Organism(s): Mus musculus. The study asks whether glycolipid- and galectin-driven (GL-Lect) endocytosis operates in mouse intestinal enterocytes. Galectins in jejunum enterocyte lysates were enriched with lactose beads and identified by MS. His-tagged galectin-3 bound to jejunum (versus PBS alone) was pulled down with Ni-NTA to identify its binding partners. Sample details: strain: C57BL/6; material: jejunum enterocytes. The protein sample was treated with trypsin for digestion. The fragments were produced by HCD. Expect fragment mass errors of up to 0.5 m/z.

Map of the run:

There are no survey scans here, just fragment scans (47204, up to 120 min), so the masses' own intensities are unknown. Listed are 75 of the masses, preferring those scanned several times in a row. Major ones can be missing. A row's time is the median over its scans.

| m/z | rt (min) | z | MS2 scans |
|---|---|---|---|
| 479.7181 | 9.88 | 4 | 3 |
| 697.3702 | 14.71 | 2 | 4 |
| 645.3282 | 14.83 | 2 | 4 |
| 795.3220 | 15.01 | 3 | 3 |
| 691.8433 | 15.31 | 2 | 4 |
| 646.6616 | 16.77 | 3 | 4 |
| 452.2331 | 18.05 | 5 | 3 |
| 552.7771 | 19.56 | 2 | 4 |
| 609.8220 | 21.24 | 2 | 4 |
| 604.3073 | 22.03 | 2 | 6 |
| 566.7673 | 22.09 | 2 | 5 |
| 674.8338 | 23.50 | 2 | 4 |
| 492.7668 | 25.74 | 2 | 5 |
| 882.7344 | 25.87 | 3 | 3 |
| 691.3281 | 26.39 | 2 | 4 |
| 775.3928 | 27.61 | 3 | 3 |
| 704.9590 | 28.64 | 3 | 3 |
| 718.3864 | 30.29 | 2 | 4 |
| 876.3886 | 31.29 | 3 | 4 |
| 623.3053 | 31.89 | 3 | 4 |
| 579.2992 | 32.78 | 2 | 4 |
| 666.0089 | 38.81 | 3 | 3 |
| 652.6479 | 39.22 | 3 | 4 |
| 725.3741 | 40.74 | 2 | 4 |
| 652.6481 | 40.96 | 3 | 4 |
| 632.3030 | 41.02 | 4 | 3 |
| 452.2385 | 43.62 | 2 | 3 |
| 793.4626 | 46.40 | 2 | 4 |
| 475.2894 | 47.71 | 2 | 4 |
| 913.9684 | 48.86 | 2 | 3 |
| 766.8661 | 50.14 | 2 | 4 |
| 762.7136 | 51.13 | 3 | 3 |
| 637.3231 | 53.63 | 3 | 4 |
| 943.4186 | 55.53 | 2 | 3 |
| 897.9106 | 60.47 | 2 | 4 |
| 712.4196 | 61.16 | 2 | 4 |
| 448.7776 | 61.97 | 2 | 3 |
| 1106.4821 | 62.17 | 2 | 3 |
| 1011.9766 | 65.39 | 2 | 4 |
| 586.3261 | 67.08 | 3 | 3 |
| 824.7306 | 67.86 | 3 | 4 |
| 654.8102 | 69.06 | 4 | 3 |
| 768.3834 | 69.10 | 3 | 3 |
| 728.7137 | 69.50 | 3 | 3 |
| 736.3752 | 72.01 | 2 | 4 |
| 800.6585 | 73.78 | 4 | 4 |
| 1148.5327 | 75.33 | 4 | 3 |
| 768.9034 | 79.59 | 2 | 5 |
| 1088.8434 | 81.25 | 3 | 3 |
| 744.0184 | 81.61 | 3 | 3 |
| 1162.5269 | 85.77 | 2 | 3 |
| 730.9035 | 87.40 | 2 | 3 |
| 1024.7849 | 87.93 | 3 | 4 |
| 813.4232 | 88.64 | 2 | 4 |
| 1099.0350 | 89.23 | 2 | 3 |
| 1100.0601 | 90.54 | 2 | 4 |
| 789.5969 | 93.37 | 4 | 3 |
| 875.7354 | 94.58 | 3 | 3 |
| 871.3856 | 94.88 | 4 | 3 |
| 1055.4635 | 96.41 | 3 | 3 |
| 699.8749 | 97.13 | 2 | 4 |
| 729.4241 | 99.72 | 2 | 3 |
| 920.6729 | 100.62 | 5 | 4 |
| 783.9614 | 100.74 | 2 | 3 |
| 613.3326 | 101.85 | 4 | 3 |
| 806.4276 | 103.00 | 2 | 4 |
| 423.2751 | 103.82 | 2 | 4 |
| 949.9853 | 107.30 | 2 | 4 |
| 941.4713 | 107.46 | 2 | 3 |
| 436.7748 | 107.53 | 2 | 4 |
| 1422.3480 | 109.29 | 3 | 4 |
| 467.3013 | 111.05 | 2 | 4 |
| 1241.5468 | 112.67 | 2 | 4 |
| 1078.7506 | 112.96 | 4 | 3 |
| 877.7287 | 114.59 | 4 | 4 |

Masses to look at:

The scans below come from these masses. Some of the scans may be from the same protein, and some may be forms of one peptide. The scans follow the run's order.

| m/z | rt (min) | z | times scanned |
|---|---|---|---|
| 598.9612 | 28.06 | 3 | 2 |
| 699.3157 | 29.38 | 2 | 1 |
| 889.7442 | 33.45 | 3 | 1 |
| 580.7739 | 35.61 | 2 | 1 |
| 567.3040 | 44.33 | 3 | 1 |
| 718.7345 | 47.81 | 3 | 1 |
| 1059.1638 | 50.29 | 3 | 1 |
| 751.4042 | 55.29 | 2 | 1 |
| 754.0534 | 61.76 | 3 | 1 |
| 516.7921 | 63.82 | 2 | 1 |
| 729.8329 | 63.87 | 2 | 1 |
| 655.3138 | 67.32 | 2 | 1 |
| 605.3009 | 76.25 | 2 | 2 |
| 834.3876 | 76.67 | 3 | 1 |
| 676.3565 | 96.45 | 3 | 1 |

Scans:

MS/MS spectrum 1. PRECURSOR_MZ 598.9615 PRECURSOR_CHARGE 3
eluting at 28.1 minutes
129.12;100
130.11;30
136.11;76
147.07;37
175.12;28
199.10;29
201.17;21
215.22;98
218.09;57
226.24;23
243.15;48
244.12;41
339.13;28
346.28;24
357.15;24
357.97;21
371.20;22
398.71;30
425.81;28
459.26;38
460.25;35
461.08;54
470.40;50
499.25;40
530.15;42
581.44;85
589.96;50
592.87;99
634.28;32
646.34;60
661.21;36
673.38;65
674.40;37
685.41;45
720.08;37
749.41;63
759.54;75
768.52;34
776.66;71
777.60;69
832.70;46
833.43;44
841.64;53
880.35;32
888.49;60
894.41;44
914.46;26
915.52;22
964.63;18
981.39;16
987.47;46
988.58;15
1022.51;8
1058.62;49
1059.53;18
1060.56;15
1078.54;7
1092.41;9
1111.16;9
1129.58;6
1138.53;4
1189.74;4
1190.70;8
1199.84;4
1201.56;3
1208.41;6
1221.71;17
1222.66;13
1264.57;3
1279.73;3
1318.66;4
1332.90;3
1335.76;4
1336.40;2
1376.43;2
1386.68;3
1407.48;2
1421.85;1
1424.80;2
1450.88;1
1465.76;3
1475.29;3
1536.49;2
Ion assignments:
129.12 y1-18
136.11 immonium Y
147.07 y1
201.17 y2-17
215.22 a2
218.09 y2
243.15 b2
339.13 b3-18
357.15 b3
530.15 y10^2+
592.87 prec-18^3+
646.34 y6
720.08 y13^2+
759.54 y7
776.66 y14^2+
841.64 y15^2+
888.49 y8
987.47 y9
988.58 y9 M+1
1058.62 y10
1059.53 y10 M+1
1221.71 y11
1222.66 y11 M+1
1318.66 y12-17
1335.76 y12
Call: IENCNYAVELGKNEAK
Conf.: 0.90
Other possibilities: nothing close
From: Plastin-1 (Pls1, Q3V0K9)

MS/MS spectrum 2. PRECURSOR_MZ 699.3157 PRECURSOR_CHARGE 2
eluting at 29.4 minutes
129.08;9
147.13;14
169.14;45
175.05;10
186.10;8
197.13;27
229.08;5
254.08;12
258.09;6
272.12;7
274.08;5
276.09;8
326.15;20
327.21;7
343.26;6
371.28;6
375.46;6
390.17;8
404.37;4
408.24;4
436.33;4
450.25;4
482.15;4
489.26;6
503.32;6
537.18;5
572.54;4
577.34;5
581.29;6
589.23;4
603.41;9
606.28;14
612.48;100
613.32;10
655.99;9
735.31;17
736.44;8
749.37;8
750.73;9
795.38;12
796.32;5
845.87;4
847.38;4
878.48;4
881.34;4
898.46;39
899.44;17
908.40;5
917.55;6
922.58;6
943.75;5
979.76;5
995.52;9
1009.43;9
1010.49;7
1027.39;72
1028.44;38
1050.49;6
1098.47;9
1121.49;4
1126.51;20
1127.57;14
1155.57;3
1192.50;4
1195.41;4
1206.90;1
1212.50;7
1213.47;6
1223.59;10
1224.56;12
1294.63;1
Ion assignments:
129.08 y1-18
147.13 y1
175.05 b2
254.08 b3-18
258.09 y2-18
272.12 b3
276.09 y2
343.26 a4
371.28 b4
390.17 y3
482.15 b5-18
503.32 y4
589.23 y5-17
603.41 y10-18^2+
606.28 y5
612.48 y10^2+
655.99 y11^2+
735.31 y6
736.44 y6 M+1
881.34 y7-17
898.46 y7
899.44 y7 M+1
1009.43 y8-18
1027.39 y8
1028.44 y8 M+1
1126.51 y9
1127.57 y9 M+1
1223.59 y10
Call: SSPVEYECINEK
Conf.: 0.90
Other possibilities: nothing close
From: Copine-3 (Cpne3, Q8BT60)

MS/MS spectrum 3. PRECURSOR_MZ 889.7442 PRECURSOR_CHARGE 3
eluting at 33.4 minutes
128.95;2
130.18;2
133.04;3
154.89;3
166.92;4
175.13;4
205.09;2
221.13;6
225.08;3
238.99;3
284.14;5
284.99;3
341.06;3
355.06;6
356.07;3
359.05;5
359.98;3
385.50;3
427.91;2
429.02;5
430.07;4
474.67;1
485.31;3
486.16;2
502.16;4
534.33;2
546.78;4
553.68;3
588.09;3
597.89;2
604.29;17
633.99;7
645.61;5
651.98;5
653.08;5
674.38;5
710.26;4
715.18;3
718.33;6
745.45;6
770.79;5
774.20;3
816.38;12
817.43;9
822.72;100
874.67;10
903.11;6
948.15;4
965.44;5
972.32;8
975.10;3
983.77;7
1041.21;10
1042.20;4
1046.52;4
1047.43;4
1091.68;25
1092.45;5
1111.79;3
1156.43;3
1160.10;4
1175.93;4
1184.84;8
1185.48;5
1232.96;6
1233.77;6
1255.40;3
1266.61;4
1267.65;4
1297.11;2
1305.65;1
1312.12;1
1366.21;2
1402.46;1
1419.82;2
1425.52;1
Ion assignments:
175.13 a2
485.31 y4-17
816.38 y8
822.72 y24^3+
874.67 y17^2+
948.15 y18^2+
983.77 y19^2+
1041.21 y20^2+
1046.52 y10
1091.68 y21^2+
1184.84 y23^2+
Call: DSPGETDAFGNSEGKEMVAAGDNKIK
Conf.: 0.99
Other possibilities: nothing close
From: Glutaminase kidney isoform, mitochondrial (Gls, D3Z7P3)

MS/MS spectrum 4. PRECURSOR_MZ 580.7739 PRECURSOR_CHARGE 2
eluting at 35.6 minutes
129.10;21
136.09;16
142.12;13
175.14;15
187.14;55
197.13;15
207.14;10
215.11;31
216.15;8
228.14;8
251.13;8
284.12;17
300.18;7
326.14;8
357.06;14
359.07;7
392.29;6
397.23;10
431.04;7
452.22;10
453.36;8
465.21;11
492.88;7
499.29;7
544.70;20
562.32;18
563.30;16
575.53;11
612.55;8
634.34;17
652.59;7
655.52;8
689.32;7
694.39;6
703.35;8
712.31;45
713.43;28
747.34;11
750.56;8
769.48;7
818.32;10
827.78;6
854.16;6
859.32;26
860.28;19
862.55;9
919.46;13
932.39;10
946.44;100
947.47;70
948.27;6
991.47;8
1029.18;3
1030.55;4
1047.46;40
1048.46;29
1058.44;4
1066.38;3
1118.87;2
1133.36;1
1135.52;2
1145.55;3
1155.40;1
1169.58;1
Ion assignments:
136.09 immonium Y
175.14 y1
187.14 a2
197.13 b2-18
215.11 b2
284.12 b3-18
452.22 y3
562.32 b5-18
694.39 y5-18
712.31 y5
859.32 y6
946.44 y7
947.47 y7 M+1
1030.55 y8-17
1047.46 y8
1048.46 y8 M+1
Call: ITSFMENYR
Conf.: 0.99
Other possibilities: nothing close
From: Apolipoprotein B-100 (Apob, E9Q414)

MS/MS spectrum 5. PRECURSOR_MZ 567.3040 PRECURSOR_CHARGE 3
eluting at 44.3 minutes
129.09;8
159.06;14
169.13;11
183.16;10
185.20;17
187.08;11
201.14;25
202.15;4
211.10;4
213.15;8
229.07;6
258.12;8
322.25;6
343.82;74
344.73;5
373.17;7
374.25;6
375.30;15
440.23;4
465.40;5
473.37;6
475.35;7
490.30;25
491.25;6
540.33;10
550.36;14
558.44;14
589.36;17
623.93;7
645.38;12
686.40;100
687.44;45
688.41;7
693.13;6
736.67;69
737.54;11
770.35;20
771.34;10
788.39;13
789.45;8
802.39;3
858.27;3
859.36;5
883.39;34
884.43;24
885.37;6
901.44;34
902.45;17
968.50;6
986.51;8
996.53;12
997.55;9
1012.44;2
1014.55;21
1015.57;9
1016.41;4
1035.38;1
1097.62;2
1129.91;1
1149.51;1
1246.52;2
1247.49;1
Ion assignments:
187.08 b4^2+
201.14 a2
211.10 b2-18
229.07 b2
343.82 y6^2+
373.17 b4
375.30 y3
490.30 y4
491.25 y4 M+1
589.36 y5
645.38 a7
686.40 y6
687.44 y6 M+1
693.13 y13^2+
736.67 y14^2+
770.35 b8-18
771.34 b8-18 M+1
788.39 b8
789.45 b8 M+1
883.39 b9-18
884.43 b9-18 M+1
901.44 b9
902.45 b9 M+1
996.53 b10-18
997.55 b10-18 M+1
1014.55 b10
1015.57 b10 M+1
Call: EVSGSRGDLIPVDSLR
Conf.: 0.99
Other possibilities: nothing close
From: Gasdermin-D (Gsdmd, Q9D8T2)

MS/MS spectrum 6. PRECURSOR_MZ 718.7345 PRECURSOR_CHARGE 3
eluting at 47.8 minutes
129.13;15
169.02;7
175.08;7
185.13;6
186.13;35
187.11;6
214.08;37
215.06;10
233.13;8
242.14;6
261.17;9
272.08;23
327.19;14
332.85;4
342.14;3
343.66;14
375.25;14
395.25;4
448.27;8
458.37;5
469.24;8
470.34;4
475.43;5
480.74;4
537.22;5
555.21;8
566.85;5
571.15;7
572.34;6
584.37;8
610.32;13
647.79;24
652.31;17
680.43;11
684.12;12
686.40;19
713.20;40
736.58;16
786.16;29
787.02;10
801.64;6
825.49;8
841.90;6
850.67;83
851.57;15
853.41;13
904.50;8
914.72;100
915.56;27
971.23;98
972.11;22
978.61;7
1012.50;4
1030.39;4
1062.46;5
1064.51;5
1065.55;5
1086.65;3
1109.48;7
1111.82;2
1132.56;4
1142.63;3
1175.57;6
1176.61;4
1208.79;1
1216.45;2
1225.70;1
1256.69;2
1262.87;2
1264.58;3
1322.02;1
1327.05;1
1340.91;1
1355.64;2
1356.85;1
Against scan 5, the neutral mass is about 454.29 Da heavier. The peaks in common include scan 5's y3, y6, y6^2+ and y14^2+. Moved by the same mass: that scan's b9 to 1355.64 (b13 here).
Ion assignments:
175.08 y1
186.13 a2
214.08 b2
327.19 b3
342.14 b6^2+
343.66 y6^2+
375.25 y3
584.37 b5
610.32 y17^3+
647.79 y18^3+
684.12 y13-18^2+
686.40 y6
736.58 y14^2+
786.16 y15^2+
850.67 y16^2+
914.72 y17^2+
971.23 y18^2+
1355.64 b13
Call: NVIKEVSGSRGDLIPVDSLR
Conf.: 0.99
Other possibilities: nothing close
From: Gasdermin-D (Gsdmd, Q9D8T2)

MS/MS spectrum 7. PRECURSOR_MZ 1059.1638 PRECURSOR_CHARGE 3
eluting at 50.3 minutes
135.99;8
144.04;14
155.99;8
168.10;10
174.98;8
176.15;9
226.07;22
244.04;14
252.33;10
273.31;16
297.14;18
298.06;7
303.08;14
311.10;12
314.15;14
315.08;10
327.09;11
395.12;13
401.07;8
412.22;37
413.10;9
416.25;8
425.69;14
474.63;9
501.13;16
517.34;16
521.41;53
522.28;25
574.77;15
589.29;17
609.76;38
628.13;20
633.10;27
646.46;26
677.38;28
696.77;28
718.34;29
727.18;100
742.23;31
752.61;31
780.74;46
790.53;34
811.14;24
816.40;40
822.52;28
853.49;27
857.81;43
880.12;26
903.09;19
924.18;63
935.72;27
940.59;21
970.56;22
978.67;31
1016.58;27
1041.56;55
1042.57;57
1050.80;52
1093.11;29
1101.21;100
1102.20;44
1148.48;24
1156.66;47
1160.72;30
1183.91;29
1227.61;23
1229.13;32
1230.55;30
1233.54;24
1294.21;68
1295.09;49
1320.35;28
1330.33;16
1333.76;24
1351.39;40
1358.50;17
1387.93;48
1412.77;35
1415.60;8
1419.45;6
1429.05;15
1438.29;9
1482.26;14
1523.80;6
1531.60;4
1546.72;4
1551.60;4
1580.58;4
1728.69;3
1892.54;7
Ion assignments:
174.98 y1
303.08 y2
314.15 b3-18
416.25 y3
517.34 y4
521.41 y9^2+
589.29 b6
628.13 b7-18
646.46 b7
727.18 y13^2+
816.40 y7
853.49 b17-18^2+
924.18 y17^2+
1041.56 y9
1101.21 y20^2+
1227.61 y11
1230.55 y22^2+
1294.21 y24^2+
1330.33 b26^2+
1358.50 y25^2+
Call: DTDAGEGAEEPRTPPEAPQGEPQALDTLQR
Conf.: 0.99
Other possibilities: nothing close
From: Nuclear factor NF-kappa-B p100 subunit (Nfkb2, Q9WTK5)

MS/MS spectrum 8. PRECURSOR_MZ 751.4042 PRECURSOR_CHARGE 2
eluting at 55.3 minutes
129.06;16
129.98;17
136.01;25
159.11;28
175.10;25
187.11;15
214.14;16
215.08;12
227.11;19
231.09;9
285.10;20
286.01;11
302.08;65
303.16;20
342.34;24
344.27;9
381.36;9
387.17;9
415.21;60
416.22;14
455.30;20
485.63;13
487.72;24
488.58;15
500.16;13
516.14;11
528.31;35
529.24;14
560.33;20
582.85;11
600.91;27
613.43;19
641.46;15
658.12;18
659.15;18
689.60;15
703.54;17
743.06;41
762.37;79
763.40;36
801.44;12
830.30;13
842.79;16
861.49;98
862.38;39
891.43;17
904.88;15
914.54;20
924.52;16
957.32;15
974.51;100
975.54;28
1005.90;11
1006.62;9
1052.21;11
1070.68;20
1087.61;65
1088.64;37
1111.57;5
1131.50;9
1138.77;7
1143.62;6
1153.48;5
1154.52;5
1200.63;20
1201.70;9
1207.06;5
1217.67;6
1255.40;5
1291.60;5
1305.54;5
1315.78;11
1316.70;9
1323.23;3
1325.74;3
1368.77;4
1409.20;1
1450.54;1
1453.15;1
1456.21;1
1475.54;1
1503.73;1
Ion assignments:
175.10 y1
285.10 y2-18 or b2-17
302.08 b2
303.16 y2
387.17 a3
415.21 b3
416.22 b3 M+1
487.72 y8^2+
528.31 b4
529.24 b4 M+1
560.33 y4
600.91 y10^2+
613.43 a5
641.46 b5
762.37 y6
763.40 y6 M+1
861.49 y7
862.38 y7 M+1
914.54 a8
924.52 b8-18
974.51 y8
975.54 y8 M+1
1087.61 y9
1088.64 y9 M+1
1200.63 y10
1201.70 y10 M+1
1315.78 y11
1316.70 y11 M+1
Call: WDILLVSDEKQR
Conf.: 0.99
Other possibilities: nothing close
From: Gasdermin-D (Gsdmd, Q9D8T2)

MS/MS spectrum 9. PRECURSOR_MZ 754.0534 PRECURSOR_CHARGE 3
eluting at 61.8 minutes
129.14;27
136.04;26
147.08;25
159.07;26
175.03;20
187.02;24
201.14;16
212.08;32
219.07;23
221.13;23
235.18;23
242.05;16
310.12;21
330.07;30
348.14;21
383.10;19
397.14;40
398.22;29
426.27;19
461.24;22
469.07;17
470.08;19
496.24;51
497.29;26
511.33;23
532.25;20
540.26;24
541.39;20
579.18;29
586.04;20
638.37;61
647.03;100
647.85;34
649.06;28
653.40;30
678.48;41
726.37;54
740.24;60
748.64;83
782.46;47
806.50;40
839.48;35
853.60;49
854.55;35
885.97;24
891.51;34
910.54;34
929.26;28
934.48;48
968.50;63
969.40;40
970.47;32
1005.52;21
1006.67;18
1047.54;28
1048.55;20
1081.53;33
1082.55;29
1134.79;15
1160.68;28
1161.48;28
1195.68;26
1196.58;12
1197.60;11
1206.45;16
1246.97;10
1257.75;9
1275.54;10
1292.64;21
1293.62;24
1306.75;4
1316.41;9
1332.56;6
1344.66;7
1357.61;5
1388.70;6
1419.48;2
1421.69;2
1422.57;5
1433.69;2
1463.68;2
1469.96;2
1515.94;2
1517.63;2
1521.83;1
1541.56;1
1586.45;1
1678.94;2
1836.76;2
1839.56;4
Ion assignments:
129.14 y1-18
136.04 immonium Y
147.08 y1
159.07 a2
187.02 b2
310.12 y2
397.14 y3
496.24 y4
532.25 y10-18^2+
647.03 y12^2+
726.37 b7
740.24 y6
839.48 b8
853.60 y7
910.54 y8
968.50 b9
969.40 b9 M+1
1047.54 b10-18
1048.55 b10-18 M+1
1081.53 y10
1195.68 y11
1196.58 y11 M+1
1292.64 y12
1332.56 b13-18
1421.69 y13
Call: SVPHYAAIEPNGNGLMIVSYK
Conf.: 0.99
Other possibilities: nothing close
From: NudC domain-containing protein 1 (Nudcd1, Q6PIP5)

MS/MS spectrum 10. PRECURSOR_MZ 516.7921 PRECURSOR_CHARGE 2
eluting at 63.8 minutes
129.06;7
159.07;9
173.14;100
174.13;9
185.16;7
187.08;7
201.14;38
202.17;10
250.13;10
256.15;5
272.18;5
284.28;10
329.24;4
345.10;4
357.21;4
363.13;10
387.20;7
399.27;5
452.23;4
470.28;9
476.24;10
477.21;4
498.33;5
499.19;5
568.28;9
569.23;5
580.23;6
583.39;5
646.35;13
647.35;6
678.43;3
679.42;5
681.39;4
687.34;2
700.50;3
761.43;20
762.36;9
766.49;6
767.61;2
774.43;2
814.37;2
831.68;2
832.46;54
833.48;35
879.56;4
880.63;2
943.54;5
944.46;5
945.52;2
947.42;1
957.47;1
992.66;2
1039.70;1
Ion assignments:
129.06 y1-18
173.14 a2
201.14 b2
250.13 y2
272.18 b3
345.10 y3-18
363.13 y3
387.20 b4
476.24 y4
646.35 y6
647.35 y6 M+1
761.43 y7
762.36 y7 M+1
766.49 b8-17
767.61 b8-17 M+1
814.37 y8-18
832.46 y8
833.48 y8 M+1
Call: SLADGILLCK
Conf.: 0.90
Other possibilities: nothing close
From: Plastin-1 (Pls1, Q3V0K9)

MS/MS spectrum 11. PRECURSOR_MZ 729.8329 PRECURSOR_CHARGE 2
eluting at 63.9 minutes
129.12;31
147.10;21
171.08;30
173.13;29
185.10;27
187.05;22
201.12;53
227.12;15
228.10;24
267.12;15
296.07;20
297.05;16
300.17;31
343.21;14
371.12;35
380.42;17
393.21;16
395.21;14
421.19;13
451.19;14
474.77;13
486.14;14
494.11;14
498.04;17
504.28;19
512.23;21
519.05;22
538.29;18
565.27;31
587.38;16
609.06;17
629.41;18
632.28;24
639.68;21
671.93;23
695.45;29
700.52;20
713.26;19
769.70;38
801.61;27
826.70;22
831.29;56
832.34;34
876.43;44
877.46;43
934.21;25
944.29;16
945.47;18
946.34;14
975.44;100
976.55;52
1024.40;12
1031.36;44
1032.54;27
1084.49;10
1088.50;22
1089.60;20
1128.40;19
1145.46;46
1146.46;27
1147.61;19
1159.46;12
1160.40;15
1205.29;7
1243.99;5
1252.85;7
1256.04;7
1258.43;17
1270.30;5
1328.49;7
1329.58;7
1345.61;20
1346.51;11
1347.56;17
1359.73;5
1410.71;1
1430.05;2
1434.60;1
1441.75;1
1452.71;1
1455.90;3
Ion assignments:
129.12 y1-18
147.10 y1
173.13 a2
201.12 b2
393.21 y3
565.27 y5
831.29 y7
832.34 y7 M+1
876.43 b8-18
944.29 y8
1031.36 y9
1032.54 y9 M+1
1128.40 y10-17
1145.46 y10
1146.46 y10 M+1
1258.43 y11
1328.49 y12-17
1329.58 y12-17 M+1
1345.61 y12
1346.51 y12 M+1
Call: ISLNSLCYGDMDK
Conf.: 0.90
Other possibilities: nothing close
From: Copine-3 (Cpne3, Q8BT60)

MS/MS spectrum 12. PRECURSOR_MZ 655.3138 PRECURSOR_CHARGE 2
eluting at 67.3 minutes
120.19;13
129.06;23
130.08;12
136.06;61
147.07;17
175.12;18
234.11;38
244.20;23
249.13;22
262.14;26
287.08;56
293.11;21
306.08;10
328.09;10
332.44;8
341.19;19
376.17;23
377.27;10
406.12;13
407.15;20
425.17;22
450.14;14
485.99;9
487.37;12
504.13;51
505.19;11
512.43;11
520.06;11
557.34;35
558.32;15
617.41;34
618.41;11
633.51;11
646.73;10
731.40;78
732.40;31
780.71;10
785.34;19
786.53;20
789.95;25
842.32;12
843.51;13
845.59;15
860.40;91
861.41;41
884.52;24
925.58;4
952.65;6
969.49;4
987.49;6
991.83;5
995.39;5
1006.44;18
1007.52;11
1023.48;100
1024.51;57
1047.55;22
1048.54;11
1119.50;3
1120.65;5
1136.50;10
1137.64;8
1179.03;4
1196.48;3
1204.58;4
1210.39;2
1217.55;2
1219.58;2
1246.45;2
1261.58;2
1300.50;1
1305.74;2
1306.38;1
Ion assignments:
136.06 immonium Y
175.12 y1
262.14 y2
287.08 b2
376.17 y3
450.14 b3
504.13 y4
505.19 y4 M+1
512.43 y8^2+
617.41 y5
618.41 y5 M+1
731.40 y6
732.40 y6 M+1
860.40 y7
861.41 y7 M+1
1006.44 y8-17
1007.52 y8-17 M+1
1023.48 y8
1024.51 y8 M+1
1119.50 y9-17
1136.50 y9
1137.64 y9 M+1
Call: [Acetyl]-MIYENLQNSR
Conf.: 0.99
Other possibilities: nothing close
From: C-type lectin domain family 10 member A (Clec10a, P49300)

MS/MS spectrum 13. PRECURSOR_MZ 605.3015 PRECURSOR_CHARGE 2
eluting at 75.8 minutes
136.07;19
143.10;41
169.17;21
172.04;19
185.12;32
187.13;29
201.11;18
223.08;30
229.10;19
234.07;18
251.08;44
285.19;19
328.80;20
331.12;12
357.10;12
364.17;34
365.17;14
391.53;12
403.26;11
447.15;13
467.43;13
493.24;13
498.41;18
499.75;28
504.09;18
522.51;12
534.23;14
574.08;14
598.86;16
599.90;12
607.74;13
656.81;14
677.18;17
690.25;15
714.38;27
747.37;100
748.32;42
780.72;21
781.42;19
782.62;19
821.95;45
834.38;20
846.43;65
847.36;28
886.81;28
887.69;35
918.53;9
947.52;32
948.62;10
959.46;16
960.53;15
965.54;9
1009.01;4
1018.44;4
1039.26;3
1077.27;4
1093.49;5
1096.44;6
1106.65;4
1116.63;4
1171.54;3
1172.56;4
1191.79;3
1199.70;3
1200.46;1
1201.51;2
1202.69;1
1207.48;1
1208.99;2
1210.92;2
Ion assignments:
223.08 a2
234.07 y2
251.08 b2
364.17 b3
504.09 y5
690.25 y7
747.37 y8
748.32 y8 M+1
846.43 y9
847.36 y9 M+1
959.46 y10 or b10-17
1106.65 y11
Call: CFIVGADNVGSK
Conf.: 0.90
Other possibilities: nothing close
From: Large ribosomal subunit protein uL10 (Rplp0, P14869)

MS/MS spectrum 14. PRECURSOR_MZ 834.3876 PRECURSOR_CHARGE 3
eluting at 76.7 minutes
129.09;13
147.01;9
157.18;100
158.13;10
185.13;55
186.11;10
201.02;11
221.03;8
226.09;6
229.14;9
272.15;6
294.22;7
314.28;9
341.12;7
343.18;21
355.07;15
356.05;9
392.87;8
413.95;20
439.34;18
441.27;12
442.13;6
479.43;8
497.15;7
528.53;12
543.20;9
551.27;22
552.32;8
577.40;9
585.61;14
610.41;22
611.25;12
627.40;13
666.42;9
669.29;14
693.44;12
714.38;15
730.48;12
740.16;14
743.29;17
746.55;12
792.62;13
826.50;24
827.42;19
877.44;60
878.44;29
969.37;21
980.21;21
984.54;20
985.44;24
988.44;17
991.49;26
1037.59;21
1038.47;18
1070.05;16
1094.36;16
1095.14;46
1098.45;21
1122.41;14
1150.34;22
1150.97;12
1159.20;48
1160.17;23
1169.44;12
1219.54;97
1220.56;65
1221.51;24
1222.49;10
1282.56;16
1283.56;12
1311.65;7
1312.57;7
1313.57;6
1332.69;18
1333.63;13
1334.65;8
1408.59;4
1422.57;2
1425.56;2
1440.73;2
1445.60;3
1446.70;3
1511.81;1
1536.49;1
Ion assignments:
129.09 y1-18
147.01 y1
157.18 a2
185.13 b2
272.15 b5^2+
294.22 y2
314.28 b3
439.34 y8^2+
528.53 y14^3+ or b10^2+
543.20 b5
551.27 y5
552.32 y5 M+1
610.41 y11^2+
666.42 y6
714.38 y13-18^2+
826.50 y15-18^2+
877.44 y8
878.44 y8 M+1
980.21 y18^2+
991.49 y9
1037.59 y19^2+
1094.36 y20^2+
1122.41 y10
1159.20 y21^2+
1169.44 b11
1219.54 y11
1220.56 y11 M+1
1282.56 b12
1283.56 b12 M+1
1332.69 y12
1333.63 y12 M+1
1445.60 y13
Call: ALENDADCSHLLPMNPNDGSLFK
Conf.: 0.90
Other possibilities: nothing close
From: Plastin-1 (Pls1, Q3V0K9)

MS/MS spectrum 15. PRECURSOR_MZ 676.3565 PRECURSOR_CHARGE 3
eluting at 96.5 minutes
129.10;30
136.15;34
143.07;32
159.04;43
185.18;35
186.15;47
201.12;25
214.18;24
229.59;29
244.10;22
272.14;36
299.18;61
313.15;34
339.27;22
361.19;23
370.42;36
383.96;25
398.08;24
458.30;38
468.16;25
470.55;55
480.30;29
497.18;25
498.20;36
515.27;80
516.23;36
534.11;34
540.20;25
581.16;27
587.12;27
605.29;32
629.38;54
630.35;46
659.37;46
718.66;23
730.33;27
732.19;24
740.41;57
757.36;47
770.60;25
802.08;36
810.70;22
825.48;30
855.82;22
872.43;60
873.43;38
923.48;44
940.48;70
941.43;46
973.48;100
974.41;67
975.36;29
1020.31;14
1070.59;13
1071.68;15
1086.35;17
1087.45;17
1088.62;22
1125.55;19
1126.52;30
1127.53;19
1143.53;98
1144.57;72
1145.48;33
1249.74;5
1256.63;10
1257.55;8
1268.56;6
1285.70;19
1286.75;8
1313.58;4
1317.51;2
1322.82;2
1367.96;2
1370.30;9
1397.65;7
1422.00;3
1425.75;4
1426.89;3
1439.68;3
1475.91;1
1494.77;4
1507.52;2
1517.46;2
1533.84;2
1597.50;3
Ion assignments:
159.04 immonium W
185.18 b2
229.59 y3^2+
299.18 b3
361.19 y2
458.30 y3
470.55 b9^2+
480.30 b5-17
497.18 b5 or y4-18
515.27 y4
516.23 y4 M+1
629.38 y5
740.41 y6-17
757.36 y6
872.43 y7
873.43 y7 M+1
940.48 b9
941.43 b9 M+1
973.48 y8
974.41 y8 M+1
1125.55 y10-18
1143.53 y10
1144.57 y10 M+1
1256.63 y11
1257.55 y11 M+1
1397.65 b13
1425.75 y12-17
1426.89 y12-17 M+1
1494.77 b14-17
Call: LANVVSWIGLTDQNGPWR picked at isotope +1
Conf.: 0.99
Other possibilities: nothing close
From: C-type lectin domain family 10 member A (Clec10a, P49300)

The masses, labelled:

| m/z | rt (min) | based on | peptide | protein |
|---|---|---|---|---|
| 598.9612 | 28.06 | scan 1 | IENCNYAVELGKNEAK | Pls1 |
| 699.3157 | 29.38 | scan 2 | SSPVEYECINEK | Cpne3 |
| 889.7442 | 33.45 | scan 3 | DSPGETDAFGNSEGKEMVAAGDNKIK | Gls |
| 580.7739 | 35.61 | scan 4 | ITSFMENYR | Apob |
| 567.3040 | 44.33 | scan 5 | EVSGSRGDLIPVDSLR | Gsdmd |
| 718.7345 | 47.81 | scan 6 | NVIKEVSGSRGDLIPVDSLR | Gsdmd |
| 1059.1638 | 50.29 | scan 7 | DTDAGEGAEEPRTPPEAPQGEPQALDTLQR | Nfkb2 |
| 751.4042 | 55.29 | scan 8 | WDILLVSDEKQR | Gsdmd |
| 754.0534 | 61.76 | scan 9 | SVPHYAAIEPNGNGLMIVSYK | Nudcd1 |
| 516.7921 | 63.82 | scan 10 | SLADGILLCK | Pls1 |
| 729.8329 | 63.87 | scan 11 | ISLNSLCYGDMDK | Cpne3 |
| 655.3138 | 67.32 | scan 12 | [Acetyl]-MIYENLQNSR | Clec10a |
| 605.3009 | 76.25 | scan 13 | CFIVGADNVGSK | Rplp0 |
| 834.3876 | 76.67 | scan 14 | ALENDADCSHLLPMNPNDGSLFK | Pls1 |
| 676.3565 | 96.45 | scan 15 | LANVVSWIGLTDQNGPWR picked at isotope +1 | Clec10a |

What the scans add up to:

- Scans 1, 10 and 14: 3 peptides of Plastin-1 (Pls1, Q3V0K9). These scans cover residues 135-167 and 459-474 of its 630 residues.
- Scans 2 and 11: 2 peptides of Copine-3 (Cpne3, Q8BT60). These scans cover residues 196-208 and 242-253 of its 533 residues.
- Scans 5, 6 and 8: 3 peptides of Gasdermin-D (Gsdmd, Q9D8T2). These scans cover residues 11-30 and 228-239 of its 487 residues.
- Scans 12 and 15: 2 peptides of C-type lectin domain family 10 member A (Clec10a, P49300). These scans cover residues 1-10 and 224-241 of its 304 residues.